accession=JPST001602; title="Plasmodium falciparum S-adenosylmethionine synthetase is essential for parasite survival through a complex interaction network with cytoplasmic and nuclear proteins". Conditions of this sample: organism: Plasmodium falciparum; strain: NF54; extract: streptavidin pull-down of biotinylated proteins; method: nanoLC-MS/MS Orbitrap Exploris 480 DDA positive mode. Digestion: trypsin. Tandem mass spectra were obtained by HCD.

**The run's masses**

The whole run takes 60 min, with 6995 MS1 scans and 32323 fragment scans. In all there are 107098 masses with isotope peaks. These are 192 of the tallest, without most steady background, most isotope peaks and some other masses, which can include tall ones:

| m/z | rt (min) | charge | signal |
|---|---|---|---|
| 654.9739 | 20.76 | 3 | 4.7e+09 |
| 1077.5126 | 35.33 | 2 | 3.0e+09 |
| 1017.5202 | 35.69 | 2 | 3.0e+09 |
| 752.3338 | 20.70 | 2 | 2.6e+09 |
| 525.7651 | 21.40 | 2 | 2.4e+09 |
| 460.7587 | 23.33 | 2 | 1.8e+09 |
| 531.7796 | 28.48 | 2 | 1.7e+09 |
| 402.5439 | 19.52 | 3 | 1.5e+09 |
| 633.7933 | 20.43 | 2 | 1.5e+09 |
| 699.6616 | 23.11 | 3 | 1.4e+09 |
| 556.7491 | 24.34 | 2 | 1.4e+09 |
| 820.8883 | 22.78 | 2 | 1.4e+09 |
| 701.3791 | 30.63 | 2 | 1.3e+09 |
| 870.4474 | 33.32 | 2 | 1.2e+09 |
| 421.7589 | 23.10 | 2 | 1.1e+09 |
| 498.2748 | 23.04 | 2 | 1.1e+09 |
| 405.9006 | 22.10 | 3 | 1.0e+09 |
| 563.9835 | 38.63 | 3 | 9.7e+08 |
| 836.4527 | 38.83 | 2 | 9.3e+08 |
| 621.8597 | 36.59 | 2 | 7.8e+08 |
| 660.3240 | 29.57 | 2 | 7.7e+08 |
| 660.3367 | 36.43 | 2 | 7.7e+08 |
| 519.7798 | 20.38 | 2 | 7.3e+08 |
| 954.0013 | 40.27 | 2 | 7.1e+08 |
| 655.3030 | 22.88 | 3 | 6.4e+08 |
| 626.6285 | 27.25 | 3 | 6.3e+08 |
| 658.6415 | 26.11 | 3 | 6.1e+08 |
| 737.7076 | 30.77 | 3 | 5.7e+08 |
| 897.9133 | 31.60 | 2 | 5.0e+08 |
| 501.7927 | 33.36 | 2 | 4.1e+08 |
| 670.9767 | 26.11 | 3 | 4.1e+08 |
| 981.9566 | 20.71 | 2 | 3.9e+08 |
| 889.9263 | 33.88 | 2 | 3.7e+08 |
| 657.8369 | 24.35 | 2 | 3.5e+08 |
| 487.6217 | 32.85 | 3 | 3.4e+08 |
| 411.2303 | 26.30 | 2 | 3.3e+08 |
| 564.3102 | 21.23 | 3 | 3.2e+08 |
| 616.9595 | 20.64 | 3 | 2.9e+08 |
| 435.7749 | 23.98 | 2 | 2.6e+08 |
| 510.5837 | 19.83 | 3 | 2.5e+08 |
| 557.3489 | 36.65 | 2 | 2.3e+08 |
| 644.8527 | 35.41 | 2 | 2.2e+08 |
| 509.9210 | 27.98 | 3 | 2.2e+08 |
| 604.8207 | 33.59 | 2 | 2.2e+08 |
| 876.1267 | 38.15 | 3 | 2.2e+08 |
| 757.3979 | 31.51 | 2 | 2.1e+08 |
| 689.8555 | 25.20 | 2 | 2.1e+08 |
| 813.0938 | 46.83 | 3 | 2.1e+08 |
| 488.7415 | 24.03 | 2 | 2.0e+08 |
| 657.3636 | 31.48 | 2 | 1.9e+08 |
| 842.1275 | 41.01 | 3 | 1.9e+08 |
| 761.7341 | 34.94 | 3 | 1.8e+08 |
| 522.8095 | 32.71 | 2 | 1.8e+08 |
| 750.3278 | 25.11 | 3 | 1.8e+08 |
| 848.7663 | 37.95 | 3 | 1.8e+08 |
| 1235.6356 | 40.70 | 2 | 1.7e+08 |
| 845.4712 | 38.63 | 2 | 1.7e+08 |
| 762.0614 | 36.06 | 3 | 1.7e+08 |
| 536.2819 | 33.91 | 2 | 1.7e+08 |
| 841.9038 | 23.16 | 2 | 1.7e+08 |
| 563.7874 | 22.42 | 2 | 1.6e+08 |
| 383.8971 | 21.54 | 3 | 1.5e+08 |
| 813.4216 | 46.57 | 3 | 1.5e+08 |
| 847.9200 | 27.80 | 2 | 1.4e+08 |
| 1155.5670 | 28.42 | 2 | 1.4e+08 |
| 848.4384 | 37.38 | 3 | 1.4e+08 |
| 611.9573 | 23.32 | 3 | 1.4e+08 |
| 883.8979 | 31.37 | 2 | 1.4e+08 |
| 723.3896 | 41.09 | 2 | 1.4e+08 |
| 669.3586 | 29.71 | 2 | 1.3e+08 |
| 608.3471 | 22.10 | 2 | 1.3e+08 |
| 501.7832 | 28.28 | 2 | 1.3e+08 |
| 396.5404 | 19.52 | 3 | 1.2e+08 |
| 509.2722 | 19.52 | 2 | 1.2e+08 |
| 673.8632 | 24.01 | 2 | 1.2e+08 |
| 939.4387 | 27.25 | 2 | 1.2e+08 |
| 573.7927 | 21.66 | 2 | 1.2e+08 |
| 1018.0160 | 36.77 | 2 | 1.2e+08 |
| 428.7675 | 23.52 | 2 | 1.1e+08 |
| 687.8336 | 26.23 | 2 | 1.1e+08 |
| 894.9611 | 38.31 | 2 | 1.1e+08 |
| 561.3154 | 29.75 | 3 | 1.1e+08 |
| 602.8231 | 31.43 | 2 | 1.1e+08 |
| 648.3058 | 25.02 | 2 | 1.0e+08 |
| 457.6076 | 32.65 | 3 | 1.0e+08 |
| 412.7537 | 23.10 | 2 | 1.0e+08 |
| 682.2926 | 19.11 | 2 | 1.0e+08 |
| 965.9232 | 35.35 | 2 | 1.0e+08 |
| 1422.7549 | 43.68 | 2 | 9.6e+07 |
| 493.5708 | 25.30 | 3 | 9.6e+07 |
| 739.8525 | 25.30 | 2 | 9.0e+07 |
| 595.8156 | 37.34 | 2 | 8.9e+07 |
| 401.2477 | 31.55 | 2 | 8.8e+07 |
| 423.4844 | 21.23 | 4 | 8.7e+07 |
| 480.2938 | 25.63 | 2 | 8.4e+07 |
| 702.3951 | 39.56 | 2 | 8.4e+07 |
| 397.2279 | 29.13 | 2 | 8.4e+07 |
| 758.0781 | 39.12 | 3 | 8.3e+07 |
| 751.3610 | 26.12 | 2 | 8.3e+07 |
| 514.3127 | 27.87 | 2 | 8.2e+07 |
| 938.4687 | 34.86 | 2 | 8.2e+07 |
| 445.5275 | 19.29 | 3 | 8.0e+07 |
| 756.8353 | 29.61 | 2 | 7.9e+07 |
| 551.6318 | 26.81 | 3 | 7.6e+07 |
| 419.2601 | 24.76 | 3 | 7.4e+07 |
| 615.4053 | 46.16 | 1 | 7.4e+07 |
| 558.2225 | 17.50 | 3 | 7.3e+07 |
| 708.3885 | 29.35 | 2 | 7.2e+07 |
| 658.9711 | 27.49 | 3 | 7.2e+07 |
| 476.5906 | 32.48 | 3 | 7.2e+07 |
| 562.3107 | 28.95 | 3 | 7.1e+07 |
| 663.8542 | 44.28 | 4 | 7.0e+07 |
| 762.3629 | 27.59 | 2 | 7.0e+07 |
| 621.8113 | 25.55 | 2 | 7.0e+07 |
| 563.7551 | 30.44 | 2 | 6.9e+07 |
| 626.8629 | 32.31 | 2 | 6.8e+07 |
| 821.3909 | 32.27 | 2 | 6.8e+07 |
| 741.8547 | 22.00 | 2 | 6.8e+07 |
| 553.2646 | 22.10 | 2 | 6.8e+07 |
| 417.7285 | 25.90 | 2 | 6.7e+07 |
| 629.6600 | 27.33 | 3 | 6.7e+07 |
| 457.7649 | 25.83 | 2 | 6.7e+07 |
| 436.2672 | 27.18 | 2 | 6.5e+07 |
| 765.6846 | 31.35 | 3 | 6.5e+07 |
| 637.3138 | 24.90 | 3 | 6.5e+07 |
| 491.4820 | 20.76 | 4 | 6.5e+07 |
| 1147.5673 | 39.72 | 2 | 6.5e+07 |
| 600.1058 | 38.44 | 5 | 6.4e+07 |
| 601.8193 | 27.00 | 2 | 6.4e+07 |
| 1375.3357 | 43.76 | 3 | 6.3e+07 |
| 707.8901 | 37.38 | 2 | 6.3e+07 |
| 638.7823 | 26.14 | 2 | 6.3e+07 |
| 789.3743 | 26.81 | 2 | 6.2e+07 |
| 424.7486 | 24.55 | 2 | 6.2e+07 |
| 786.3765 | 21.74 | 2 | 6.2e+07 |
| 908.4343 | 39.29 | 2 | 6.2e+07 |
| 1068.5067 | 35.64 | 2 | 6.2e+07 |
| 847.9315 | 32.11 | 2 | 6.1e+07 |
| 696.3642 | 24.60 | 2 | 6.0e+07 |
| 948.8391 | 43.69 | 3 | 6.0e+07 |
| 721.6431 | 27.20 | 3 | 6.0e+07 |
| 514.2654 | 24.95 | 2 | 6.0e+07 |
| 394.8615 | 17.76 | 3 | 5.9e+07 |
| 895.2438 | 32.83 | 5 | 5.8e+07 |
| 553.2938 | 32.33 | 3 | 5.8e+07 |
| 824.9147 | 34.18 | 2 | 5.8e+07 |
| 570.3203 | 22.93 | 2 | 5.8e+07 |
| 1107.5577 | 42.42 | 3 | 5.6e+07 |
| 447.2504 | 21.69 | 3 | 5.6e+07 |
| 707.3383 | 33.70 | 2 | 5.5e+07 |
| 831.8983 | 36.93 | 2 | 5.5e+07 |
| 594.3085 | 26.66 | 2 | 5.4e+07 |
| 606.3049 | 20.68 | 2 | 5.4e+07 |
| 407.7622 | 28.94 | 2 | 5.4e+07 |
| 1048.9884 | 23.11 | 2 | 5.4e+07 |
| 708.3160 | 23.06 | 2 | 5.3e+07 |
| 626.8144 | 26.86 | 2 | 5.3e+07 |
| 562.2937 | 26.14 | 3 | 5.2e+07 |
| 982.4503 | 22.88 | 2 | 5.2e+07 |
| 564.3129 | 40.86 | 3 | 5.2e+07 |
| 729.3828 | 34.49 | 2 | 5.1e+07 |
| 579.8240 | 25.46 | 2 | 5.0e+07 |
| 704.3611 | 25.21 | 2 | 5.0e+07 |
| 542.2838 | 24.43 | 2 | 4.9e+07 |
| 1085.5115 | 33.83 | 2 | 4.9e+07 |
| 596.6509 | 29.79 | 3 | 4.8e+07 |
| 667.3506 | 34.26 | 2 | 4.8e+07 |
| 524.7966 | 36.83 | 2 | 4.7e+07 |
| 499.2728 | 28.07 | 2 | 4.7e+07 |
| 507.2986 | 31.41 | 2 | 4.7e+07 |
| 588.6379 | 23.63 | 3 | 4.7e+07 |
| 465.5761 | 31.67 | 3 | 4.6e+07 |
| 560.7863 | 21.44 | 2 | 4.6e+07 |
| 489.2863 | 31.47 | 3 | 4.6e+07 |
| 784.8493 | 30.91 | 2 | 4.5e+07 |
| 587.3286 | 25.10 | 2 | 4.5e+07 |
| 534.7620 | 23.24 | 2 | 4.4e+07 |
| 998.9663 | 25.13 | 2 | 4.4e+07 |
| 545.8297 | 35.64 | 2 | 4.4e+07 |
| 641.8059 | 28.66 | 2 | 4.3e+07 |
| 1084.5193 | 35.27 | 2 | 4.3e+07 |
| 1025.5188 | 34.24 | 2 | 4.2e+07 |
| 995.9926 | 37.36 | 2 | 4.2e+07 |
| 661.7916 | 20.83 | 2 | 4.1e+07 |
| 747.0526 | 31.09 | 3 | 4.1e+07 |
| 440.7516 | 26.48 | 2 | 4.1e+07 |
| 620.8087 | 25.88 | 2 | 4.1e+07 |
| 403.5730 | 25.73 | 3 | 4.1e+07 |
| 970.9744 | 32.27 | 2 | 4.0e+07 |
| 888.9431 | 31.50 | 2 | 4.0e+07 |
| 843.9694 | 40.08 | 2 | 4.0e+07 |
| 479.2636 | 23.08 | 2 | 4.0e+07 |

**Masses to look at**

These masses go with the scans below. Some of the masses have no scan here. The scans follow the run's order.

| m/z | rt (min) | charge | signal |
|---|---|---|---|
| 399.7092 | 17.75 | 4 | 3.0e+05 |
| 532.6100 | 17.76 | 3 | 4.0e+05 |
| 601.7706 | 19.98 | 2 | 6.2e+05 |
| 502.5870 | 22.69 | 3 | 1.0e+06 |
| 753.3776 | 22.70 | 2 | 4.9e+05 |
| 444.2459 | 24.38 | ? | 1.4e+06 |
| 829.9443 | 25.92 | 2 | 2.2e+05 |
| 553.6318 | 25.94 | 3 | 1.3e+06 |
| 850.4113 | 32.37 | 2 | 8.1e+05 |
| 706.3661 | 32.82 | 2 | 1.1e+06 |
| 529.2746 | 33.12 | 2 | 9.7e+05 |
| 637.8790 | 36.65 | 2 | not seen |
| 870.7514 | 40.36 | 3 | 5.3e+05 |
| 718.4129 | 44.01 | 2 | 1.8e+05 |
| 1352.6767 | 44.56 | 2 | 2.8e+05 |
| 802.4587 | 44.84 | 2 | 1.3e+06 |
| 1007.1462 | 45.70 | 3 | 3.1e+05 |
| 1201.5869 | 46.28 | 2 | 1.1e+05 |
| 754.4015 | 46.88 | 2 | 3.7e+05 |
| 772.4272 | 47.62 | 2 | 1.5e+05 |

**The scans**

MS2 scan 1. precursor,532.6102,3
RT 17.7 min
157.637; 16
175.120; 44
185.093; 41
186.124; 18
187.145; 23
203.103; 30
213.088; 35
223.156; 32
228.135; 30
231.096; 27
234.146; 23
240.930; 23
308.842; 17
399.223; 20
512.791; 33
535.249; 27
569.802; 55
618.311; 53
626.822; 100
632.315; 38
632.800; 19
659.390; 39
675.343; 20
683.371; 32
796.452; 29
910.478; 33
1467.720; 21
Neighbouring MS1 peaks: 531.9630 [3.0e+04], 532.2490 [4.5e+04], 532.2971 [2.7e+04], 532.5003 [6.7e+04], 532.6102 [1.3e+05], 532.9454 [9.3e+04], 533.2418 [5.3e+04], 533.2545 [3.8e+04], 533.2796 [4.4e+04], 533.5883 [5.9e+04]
Explained peaks:
m/z 175.120: y1
m/z 203.103: a2
m/z 213.088: b2-H2O
m/z 228.135: int IN
m/z 231.096: b2
m/z 569.802: y9^2
m/z 618.311: y10-NH3^2
m/z 626.822: y10^2
m/z 659.390: y5
m/z 683.371: y11^2
m/z 796.452: y6
m/z 910.478: y7
Suggested sequence: ETINDLNHNEIKR
Probability correct: 0.99
Could also be: nothing close

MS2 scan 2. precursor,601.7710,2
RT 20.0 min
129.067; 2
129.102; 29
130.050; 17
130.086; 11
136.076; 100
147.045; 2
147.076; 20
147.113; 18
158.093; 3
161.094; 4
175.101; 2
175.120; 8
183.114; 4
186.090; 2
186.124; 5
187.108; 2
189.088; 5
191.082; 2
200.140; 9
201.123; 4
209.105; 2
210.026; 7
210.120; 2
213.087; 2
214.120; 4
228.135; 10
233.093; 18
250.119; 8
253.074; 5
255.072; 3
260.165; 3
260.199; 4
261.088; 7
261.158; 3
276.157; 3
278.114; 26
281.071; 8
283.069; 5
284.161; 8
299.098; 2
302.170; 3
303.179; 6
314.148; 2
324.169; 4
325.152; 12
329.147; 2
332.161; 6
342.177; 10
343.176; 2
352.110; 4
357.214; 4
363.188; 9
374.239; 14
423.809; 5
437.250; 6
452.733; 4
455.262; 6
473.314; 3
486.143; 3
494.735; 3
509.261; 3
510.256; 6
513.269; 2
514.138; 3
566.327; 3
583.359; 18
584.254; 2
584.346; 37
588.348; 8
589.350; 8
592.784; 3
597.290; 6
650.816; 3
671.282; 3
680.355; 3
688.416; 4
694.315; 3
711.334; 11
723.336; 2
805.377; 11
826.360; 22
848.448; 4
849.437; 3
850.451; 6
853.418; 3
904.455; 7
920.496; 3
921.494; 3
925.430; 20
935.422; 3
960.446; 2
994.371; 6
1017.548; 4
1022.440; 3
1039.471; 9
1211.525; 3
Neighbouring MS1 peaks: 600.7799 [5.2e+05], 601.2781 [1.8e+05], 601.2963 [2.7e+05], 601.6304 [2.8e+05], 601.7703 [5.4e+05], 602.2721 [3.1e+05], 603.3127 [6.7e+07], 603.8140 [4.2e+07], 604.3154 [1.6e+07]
Explained peaks:
m/z 129.102: y1-H2O
m/z 130.086: y1-NH3
m/z 136.076: imm. Y
m/z 147.113: y1
m/z 250.119: a2
m/z 261.088: b2-NH3
m/z 276.157: y2
m/z 278.114: b2
m/z 329.147: int NVD
m/z 363.188: y3
m/z 510.256: y4
m/z 597.290: y5
m/z 694.315: y6-NH3
m/z 711.334: y6
m/z 826.360: y7
m/z 925.430: y8
m/z 1022.440: y9-NH3
m/z 1039.471: y9
Suggested sequence: YNVDNSFSEK
Probability correct: 0.99
Could also be: nothing close

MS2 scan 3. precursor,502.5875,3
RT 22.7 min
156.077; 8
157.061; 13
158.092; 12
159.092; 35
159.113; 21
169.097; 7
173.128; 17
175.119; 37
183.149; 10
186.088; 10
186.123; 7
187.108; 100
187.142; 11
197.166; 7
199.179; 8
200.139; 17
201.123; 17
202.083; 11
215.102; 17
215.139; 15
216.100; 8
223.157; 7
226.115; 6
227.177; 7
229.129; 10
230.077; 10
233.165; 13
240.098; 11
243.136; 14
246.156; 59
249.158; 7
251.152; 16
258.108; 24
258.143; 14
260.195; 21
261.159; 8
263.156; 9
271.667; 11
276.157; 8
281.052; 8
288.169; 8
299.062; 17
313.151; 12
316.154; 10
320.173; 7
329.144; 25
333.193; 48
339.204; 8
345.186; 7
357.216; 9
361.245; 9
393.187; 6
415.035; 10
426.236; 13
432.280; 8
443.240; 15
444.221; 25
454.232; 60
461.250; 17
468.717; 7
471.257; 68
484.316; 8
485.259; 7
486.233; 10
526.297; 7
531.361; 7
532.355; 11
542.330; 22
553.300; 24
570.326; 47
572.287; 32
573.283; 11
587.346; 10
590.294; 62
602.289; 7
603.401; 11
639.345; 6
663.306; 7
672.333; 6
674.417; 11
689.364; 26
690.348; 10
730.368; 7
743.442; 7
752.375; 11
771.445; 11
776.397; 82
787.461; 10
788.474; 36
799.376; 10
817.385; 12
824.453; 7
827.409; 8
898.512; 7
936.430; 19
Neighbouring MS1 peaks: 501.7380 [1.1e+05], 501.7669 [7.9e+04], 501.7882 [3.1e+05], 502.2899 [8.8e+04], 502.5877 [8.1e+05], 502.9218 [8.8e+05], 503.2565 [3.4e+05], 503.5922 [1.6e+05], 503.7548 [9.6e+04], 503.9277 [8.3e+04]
Explained peaks:
m/z 159.092: imm. W
m/z 329.144: int DNV
m/z 333.193: y2
m/z 339.204: b3-H2O
m/z 345.186: y5^2
m/z 357.216: b3
m/z 443.240: y3-H2O
m/z 444.221: y3-NH3
m/z 454.232: b4-NH3
m/z 461.250: y3
m/z 468.717: y7^2
m/z 471.257: b4
m/z 542.330: a5
m/z 553.300: b5-NH3
m/z 570.326: b5
m/z 572.287: y4-H2O
m/z 590.294: y4
m/z 672.333: y5-NH3
m/z 689.364: y5
m/z 776.397: y6
m/z 799.376: b7-H2O
m/z 817.385: b7
m/z 936.430: y7
Suggested sequence: KIDNVC[+57.0215]SVEQWK
Probability correct: 0.99
Could also be: nothing close

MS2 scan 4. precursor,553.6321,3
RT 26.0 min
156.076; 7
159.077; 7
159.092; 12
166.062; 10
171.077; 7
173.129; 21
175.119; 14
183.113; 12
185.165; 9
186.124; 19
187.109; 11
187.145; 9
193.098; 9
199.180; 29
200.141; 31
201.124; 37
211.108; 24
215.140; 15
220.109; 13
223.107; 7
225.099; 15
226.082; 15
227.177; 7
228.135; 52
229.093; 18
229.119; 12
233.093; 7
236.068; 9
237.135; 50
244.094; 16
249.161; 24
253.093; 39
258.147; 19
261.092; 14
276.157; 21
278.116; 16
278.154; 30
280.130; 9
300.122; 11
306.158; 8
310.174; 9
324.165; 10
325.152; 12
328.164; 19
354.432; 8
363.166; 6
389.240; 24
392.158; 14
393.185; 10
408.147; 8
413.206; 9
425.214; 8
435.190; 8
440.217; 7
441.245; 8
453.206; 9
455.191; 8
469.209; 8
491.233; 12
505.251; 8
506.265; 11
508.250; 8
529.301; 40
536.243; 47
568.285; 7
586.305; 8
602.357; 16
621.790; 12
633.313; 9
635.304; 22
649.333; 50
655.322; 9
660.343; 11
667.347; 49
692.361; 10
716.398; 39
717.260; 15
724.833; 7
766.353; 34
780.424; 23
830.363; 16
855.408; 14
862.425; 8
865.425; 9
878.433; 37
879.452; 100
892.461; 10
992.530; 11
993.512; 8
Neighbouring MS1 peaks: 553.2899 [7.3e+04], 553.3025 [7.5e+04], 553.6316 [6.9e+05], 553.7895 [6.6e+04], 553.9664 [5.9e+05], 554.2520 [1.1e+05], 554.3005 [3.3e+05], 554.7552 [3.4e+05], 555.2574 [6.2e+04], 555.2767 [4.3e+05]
Explained peaks:
m/z 237.135: b2
m/z 258.147: y2-H2O
m/z 276.157: y2
m/z 306.158: b3-H2O
m/z 324.165: b3
m/z 328.164: int NNV
m/z 389.240: y3
m/z 392.158: int YNN
m/z 425.214: a4
m/z 441.245: int NNVI
m/z 453.206: b4
m/z 455.191: int HSET
m/z 536.243: b5-H2O
m/z 602.357: y5
m/z 649.333: b6-H2O
m/z 667.347: b6
m/z 692.361: b12^2
m/z 716.398: y6
m/z 780.424: b7
m/z 862.425: y7-NH3
m/z 879.452: y7
m/z 992.530: y8
Suggested sequence: VHSETILYNNVIEK
Probability correct: 0.99
Could also be: nothing close

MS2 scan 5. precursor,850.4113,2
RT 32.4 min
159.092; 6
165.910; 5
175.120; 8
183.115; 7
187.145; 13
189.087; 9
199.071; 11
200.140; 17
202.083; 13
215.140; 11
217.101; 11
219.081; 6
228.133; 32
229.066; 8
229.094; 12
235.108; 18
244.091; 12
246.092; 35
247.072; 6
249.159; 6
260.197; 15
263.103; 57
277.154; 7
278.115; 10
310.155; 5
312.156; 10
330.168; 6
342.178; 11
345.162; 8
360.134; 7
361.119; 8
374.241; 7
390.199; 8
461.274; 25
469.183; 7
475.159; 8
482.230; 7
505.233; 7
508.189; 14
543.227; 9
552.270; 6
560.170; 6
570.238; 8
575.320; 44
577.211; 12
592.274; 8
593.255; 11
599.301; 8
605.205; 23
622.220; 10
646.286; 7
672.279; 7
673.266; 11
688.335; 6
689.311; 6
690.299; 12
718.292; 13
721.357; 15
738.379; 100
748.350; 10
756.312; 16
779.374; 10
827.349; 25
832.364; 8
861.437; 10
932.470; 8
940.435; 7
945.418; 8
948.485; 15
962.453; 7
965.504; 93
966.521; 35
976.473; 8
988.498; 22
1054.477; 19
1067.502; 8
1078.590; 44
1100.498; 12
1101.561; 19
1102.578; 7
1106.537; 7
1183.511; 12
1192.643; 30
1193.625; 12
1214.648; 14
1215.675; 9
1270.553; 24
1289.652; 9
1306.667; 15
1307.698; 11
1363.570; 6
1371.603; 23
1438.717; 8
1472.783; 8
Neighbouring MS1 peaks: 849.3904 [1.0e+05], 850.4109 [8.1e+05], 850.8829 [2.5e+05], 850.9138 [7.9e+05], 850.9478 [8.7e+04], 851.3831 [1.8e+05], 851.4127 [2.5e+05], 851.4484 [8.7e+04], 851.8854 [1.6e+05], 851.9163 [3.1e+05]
Explained peaks:
m/z 200.140: int NL-CO
m/z 202.083: int NS
m/z 228.133: int NL
m/z 229.094: int NN
m/z 235.108: a2
m/z 246.092: int MN
m/z 249.159: int IY-CO
m/z 260.197: y2
m/z 263.103: b2
m/z 277.154: int IY
m/z 278.115: int YN
m/z 342.178: int NNL
m/z 360.134: int MNN
m/z 361.119: int DMN
m/z 374.241: y3
m/z 461.274: y4
m/z 475.159: int DMNN
m/z 508.189: b4
m/z 575.320: y5
m/z 605.205: b5-NH3
m/z 622.220: b5
m/z 718.292: b6-NH3
m/z 721.357: y6-NH3
m/z 738.379: y6
m/z 945.418: b8-NH3
m/z 948.485: y8-NH3
m/z 962.453: b8
m/z 965.504: y8
m/z 1078.590: y9
m/z 1192.643: y10
m/z 1289.652: y11-NH3
m/z 1306.667: y11
Suggested sequence: FDMNNLNIYNSNIK
Probability correct: 0.99
Could also be: nothing close

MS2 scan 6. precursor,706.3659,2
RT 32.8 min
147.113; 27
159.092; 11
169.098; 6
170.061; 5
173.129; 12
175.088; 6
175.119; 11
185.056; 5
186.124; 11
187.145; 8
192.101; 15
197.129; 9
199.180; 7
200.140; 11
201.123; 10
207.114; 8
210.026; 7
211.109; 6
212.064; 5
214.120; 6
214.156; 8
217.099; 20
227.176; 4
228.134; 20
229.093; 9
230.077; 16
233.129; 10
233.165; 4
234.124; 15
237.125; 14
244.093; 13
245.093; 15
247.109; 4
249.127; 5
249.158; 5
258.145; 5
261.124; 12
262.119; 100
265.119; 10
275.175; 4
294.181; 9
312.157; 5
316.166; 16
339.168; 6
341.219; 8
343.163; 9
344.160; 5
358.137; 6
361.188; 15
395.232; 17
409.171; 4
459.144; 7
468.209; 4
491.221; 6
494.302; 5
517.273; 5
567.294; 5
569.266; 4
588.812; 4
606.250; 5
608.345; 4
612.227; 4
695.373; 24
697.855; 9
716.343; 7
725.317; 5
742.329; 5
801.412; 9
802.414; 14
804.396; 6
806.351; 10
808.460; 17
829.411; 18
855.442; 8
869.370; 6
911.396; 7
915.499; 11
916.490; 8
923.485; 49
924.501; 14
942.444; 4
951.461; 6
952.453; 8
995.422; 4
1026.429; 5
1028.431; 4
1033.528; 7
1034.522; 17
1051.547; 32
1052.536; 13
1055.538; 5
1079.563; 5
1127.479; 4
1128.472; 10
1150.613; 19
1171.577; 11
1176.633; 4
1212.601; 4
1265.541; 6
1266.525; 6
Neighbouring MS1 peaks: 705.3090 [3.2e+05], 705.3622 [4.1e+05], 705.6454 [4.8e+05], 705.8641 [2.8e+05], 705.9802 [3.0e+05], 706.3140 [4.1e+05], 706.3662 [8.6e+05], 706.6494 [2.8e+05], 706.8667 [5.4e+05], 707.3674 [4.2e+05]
Explained peaks:
m/z 147.113: y1
m/z 234.124: a2
m/z 245.093: b2-NH3
m/z 262.119: b2
m/z 294.181: y2
m/z 343.163: int VQD
m/z 344.160: b3-NH3
m/z 361.188: b3
m/z 395.232: y3
m/z 494.302: y4
m/z 517.273: y9-H2O^2
m/z 567.294: y10-NH3^2
m/z 608.345: y5
m/z 695.373: y6
m/z 697.855: precursor-NH3^2
m/z 804.396: b7
m/z 808.460: y7
m/z 923.485: y8
m/z 1033.528: y9-H2O
m/z 1034.522: y9-NH3
m/z 1051.547: y9
m/z 1150.613: y10
Suggested sequence: FNVQDISNVTFK
Probability correct: 0.99
Could also be: nothing close

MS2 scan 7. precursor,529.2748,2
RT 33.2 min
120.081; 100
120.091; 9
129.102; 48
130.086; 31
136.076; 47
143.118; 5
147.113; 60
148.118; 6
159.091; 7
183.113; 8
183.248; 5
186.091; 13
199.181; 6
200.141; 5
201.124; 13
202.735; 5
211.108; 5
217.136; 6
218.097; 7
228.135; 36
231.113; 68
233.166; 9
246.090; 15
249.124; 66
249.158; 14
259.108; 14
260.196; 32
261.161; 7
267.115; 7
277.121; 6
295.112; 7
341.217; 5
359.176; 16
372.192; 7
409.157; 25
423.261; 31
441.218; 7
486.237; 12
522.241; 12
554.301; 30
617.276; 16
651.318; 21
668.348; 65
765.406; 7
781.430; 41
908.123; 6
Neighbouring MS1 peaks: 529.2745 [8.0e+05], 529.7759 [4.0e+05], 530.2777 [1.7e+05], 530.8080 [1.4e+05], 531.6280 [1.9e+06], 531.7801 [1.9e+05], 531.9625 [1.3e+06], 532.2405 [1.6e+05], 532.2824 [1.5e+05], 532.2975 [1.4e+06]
Explained peaks:
m/z 120.081: imm. F
m/z 129.102: y1-H2O
m/z 130.086: y1-NH3
m/z 136.076: imm. Y
m/z 147.113: y1
m/z 148.118: y1 isotope
m/z 200.141: int LN-CO
m/z 218.097: int NM-CO
m/z 228.135: int LN
m/z 233.166: int FL-CO
m/z 246.090: int NM
m/z 249.124: a2
m/z 259.108: b2-H2O
m/z 260.196: y2
m/z 261.161: int FL
m/z 267.115: int MY-CO
m/z 277.121: b2
m/z 295.112: int MY
m/z 359.176: int LNM
m/z 372.192: b3-H2O
m/z 409.157: int NMY
m/z 423.261: y3
m/z 486.237: b4-H2O
m/z 522.241: int LNMY
m/z 554.301: y4
m/z 617.276: b5-H2O
m/z 651.318: y5-NH3
m/z 668.348: y5
m/z 781.430: y6
Suggested sequence: EFLNMYLK
Probability correct: 0.99
Could also be: nothing close

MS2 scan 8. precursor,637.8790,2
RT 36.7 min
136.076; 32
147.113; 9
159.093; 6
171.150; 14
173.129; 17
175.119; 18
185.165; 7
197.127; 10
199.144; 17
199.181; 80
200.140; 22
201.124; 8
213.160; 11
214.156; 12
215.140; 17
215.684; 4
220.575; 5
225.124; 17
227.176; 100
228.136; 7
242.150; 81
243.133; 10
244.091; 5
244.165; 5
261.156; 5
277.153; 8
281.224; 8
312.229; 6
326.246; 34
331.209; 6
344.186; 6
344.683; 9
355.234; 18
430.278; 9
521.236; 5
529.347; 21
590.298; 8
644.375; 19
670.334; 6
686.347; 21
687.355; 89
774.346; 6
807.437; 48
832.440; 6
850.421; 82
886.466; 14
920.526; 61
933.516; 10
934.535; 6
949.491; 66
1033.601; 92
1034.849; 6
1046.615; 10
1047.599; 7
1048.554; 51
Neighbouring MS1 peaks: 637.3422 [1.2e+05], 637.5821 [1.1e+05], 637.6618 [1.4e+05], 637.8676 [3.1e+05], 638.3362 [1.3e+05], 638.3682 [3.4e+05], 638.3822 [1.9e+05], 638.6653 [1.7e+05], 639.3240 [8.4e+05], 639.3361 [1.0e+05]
Explained peaks:
m/z 136.076: imm. Y
m/z 175.119: y1
m/z 214.156: a2
m/z 225.124: b2-NH3
m/z 242.150: b2
m/z 331.209: y3
m/z 355.234: b3
m/z 430.278: y4
m/z 529.347: y5
m/z 644.375: y6
m/z 807.437: y7
m/z 920.526: y8
m/z 1033.601: y9
Suggested sequence: LQILYDVVGVR
Probability correct: 0.99
Could also be: nothing close

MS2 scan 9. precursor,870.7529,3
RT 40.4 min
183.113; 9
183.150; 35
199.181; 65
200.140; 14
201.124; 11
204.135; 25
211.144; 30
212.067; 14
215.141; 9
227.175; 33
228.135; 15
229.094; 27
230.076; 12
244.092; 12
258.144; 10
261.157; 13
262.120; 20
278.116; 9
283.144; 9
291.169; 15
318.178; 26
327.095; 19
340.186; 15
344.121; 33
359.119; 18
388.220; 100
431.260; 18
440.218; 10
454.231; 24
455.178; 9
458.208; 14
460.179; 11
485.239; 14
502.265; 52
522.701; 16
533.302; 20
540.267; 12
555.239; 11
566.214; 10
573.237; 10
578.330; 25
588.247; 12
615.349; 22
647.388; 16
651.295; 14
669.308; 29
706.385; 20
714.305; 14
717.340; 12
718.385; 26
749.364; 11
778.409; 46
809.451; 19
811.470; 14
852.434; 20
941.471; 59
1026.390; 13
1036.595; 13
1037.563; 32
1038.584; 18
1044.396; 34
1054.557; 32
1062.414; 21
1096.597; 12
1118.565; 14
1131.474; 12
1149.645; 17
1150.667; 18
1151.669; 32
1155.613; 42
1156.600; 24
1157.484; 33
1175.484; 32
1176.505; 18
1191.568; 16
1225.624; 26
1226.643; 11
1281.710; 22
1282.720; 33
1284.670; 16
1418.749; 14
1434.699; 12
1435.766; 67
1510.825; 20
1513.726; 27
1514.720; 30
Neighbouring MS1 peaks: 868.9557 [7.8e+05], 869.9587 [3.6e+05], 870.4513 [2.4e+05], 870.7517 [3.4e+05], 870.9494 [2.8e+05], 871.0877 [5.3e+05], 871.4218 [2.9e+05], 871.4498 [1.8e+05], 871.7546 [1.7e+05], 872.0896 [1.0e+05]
Explained peaks:
m/z 261.157: y2
m/z 318.178: y3
m/z 340.186: int PLE
m/z 431.260: y4
m/z 454.231: int PLEN
m/z 522.701: b9-H2O^2
m/z 578.330: y5
m/z 588.247: b10^2
m/z 706.385: y6
m/z 714.305: b6
m/z 718.385: y12^2
m/z 809.451: y14-H2O^2
m/z 852.434: y7-NH3
m/z 1044.396: b9-H2O
m/z 1062.414: b9
m/z 1096.597: y9
m/z 1157.484: b10-H2O
m/z 1175.484: b10
m/z 1225.624: y10
m/z 1418.749: y12-NH3
m/z 1435.766: y12
Suggested sequence: YGHNQNC[+57.0215]TSIPLENLYQFLGNK
Probability correct: 0.90
Could also be: nothing close
Apparently also in the isolation window: LLDNETLYYLNPSGK (2+, m/z 870.45): y2 204.135, b2 227.175, y3 291.169, y4 388.220, y5 502.265, y6 615.349, y7 778.409, y8 941.471, y9 1054.557, y10 1155.613, y13 1513.726

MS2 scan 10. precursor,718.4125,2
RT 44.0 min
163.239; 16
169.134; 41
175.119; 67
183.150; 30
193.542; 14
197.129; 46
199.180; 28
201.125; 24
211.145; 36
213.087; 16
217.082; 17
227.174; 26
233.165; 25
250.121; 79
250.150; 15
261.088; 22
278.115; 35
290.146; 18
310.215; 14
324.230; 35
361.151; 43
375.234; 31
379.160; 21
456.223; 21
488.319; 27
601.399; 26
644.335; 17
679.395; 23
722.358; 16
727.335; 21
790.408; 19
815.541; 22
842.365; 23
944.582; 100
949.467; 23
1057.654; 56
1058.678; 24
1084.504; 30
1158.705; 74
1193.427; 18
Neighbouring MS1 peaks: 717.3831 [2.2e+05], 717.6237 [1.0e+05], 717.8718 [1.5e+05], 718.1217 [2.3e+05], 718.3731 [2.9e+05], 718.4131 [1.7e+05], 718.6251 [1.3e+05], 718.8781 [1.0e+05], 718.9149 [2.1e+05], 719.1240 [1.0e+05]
Explained peaks:
m/z 175.119: y1
m/z 199.180: int IL-CO
m/z 201.125: int IS
m/z 227.174: int IL
m/z 250.121: a2
m/z 261.088: b2-NH3
m/z 278.115: b2
m/z 361.151: b3-H2O
m/z 375.234: y3
m/z 379.160: b3
m/z 488.319: y4
m/z 601.399: y5
m/z 815.541: y7
m/z 944.582: y8
m/z 1057.654: y9
m/z 1158.705: y10
Suggested sequence: NYTIETILISLR
Probability correct: 0.99
Could also be: nothing close

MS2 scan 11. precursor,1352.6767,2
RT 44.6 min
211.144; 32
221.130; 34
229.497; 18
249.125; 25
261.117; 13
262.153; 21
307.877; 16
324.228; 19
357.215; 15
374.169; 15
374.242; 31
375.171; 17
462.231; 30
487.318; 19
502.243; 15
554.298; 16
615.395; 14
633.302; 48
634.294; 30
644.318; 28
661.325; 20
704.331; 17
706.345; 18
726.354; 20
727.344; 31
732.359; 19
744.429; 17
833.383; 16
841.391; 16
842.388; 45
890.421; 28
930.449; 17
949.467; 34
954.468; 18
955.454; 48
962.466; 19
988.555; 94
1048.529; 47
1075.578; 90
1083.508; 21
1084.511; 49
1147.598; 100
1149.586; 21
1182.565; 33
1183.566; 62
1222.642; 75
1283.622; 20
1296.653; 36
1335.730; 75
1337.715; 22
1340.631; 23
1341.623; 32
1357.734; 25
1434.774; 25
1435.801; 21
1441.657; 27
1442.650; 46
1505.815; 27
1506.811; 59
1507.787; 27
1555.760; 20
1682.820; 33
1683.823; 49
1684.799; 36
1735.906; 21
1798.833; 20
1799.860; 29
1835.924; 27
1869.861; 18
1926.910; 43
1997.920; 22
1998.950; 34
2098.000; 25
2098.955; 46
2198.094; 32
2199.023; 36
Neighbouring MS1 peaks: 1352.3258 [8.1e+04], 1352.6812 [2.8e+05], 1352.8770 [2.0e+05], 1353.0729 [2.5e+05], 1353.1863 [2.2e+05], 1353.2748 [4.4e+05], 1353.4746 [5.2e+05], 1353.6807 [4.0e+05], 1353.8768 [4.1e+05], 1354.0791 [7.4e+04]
Explained peaks:
m/z 221.130: a2
m/z 249.125: b2
m/z 357.215: y3-NH3
m/z 374.169: int PFE
m/z 374.242: y3
m/z 487.318: y4
m/z 706.345: b7
m/z 744.429: y6
m/z 988.555: y8
m/z 1075.578: y9
m/z 1084.511: b10
m/z 1222.642: y10
m/z 1335.730: y11
m/z 1434.774: y12
m/z 1505.815: y13
m/z 1835.924: y16
Suggested sequence: TFLGTGEYTNDAVIFSPFEQINIK
Probability correct: 0.99
Could also be: nothing close

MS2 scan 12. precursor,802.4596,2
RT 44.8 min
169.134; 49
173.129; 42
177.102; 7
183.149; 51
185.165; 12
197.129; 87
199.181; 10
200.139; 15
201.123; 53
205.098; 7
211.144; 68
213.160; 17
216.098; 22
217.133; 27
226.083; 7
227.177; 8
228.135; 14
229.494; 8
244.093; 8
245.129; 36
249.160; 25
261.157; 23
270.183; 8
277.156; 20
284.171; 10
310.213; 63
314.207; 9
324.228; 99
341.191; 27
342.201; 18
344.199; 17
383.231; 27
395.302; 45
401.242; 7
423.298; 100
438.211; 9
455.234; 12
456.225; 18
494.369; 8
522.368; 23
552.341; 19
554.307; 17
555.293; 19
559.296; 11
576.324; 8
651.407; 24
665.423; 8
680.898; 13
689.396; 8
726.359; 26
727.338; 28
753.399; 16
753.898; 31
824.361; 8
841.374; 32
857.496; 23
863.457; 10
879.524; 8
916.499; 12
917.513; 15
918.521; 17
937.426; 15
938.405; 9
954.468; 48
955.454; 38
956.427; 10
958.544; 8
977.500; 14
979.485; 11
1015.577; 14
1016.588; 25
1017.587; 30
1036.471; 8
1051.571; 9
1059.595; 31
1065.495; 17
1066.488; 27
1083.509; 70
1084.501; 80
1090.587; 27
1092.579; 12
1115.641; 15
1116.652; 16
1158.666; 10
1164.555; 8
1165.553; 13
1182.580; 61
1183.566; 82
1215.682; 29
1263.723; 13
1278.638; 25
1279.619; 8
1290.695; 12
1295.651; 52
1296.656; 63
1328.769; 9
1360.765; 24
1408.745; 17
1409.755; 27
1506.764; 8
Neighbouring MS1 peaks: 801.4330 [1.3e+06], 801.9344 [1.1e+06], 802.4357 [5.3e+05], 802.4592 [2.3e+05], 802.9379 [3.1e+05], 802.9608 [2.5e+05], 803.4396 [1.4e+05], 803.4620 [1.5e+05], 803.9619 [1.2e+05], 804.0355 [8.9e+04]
Explained peaks:
m/z 173.129: a2
m/z 201.123: b2
m/z 261.157: y2
m/z 314.207: b3
m/z 383.231: b4-H2O
m/z 401.242: b4
m/z 863.457: y7
m/z 977.500: y8
m/z 1090.587: y9
m/z 1290.695: y11
Suggested sequence: SIISIINLNDFINK
Probability correct: 0.90
Could also be: nothing close

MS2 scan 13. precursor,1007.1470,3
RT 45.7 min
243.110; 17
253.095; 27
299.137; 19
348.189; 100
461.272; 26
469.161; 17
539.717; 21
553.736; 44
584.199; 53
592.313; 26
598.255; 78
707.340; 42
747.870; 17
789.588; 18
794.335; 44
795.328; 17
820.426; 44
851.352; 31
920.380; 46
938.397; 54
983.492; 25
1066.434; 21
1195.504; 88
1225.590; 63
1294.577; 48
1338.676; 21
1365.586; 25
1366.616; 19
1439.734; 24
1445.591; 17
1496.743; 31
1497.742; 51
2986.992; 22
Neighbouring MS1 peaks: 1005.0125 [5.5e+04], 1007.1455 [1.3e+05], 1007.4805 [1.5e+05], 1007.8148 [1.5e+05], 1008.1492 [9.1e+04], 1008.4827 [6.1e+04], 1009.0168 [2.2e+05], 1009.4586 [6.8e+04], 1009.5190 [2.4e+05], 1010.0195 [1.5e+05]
Explained peaks:
m/z 243.110: int NQ
m/z 253.095: b2
m/z 348.189: y3
m/z 461.272: y4
m/z 553.736: b10-H2O^2
m/z 584.199: b5
m/z 592.313: y5
m/z 598.255: b11^2
m/z 707.340: y6
m/z 794.335: b7
m/z 820.426: y7
m/z 851.352: b8
m/z 920.380: b9-H2O
m/z 938.397: b9
m/z 983.492: y8
m/z 1195.504: b11
m/z 1225.590: y10
m/z 1294.577: b12
m/z 1338.676: y11
m/z 1439.734: y12
m/z 1496.743: y13
m/z 1497.742: y13 isotope
Suggested sequence: HDSEDPLGSWAVASAGTLNQYIDMISNK
Probability correct: 0.99
Could also be: nothing close

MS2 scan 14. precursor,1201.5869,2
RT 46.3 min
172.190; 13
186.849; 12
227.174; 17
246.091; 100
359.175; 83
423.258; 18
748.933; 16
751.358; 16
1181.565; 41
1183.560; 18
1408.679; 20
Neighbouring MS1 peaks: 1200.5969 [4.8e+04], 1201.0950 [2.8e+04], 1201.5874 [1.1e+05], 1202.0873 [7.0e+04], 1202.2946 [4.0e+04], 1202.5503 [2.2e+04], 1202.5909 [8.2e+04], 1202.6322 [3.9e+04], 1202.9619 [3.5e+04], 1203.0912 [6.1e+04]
Explained peaks:
m/z 227.174: int IL
m/z 246.091: b2
m/z 359.175: b3
m/z 423.258: y3
m/z 1181.565: y9
m/z 1408.679: y11
Suggested sequence: MNILYDIMNIC[+57.0215]QENNILYK
Probability correct: 0.90
Could also be: nothing close

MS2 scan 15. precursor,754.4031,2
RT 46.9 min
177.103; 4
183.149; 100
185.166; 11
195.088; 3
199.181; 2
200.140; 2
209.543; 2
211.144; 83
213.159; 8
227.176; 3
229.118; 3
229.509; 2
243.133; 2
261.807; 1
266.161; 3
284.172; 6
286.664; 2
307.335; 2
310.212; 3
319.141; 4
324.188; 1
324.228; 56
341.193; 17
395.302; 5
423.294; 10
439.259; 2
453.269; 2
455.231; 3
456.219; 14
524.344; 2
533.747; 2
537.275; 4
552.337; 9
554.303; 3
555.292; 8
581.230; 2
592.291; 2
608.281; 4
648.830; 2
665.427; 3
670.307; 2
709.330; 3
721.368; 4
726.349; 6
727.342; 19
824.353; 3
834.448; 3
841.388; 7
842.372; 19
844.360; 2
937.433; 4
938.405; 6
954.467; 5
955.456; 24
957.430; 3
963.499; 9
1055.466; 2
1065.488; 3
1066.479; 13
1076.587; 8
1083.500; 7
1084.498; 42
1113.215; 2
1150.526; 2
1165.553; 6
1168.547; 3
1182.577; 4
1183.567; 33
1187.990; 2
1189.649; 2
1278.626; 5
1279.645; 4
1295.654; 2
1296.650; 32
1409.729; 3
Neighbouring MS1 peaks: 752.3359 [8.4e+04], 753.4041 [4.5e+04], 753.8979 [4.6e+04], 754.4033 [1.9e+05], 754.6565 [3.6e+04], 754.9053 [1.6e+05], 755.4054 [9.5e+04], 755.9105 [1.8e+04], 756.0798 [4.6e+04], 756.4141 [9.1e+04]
Explained peaks:
m/z 177.103: a2
m/z 319.141: b3
m/z 608.281: y6
m/z 721.368: y7
m/z 834.448: y8
m/z 963.499: y9
m/z 1076.587: y10
m/z 1189.649: y11
Suggested sequence: GFNIIELLSASGMR
Probability correct: 0.90
Could also be: nothing close

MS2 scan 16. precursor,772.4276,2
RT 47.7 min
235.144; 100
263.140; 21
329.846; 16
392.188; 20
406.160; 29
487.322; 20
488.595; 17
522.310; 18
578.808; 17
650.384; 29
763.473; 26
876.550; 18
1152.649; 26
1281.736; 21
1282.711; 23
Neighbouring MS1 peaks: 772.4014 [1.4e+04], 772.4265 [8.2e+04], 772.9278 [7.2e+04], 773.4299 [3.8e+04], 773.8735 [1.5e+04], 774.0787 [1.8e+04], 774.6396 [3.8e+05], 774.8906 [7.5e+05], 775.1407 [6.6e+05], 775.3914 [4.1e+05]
Explained peaks:
m/z 235.144: a2
m/z 263.140: b2
m/z 392.188: b3
m/z 406.160: int EFE
m/z 487.322: y4
m/z 650.384: y5
m/z 763.473: y6
m/z 876.550: y7
m/z 1152.649: y9
Suggested sequence: YVEFEIIYNLLK
Probability correct: 0.99
Could also be: nothing close

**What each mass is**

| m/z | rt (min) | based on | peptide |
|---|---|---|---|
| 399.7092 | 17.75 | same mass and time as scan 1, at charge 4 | ETINDLNHNEIKR |
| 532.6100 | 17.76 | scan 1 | ETINDLNHNEIKR |
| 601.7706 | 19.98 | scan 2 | YNVDNSFSEK |
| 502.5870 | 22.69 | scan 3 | KIDNVC[+57.0215]SVEQWK |
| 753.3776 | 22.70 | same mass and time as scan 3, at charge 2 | KIDNVC[+57.0215]SVEQWK |
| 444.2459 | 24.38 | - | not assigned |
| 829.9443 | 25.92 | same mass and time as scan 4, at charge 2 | VHSETILYNNVIEK |
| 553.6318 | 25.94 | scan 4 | VHSETILYNNVIEK |
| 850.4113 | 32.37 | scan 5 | FDMNNLNIYNSNIK |
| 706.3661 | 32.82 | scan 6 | FNVQDISNVTFK |
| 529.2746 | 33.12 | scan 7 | EFLNMYLK |
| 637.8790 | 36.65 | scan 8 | LQILYDVVGVR |
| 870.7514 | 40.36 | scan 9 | YGHNQNC[+57.0215]TSIPLENLYQFLGNK |
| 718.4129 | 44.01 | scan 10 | NYTIETILISLR |
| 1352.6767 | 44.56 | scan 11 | TFLGTGEYTNDAVIFSPFEQINIK |
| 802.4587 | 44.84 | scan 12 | SIISIINLNDFINK |
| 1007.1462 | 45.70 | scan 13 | HDSEDPLGSWAVASAGTLNQYIDMISNK |
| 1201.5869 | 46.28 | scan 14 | MNILYDIMNIC[+57.0215]QENNILYK |
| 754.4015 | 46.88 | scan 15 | GFNIIELLSASGMR |
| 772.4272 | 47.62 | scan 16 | YVEFEIIYNLLK |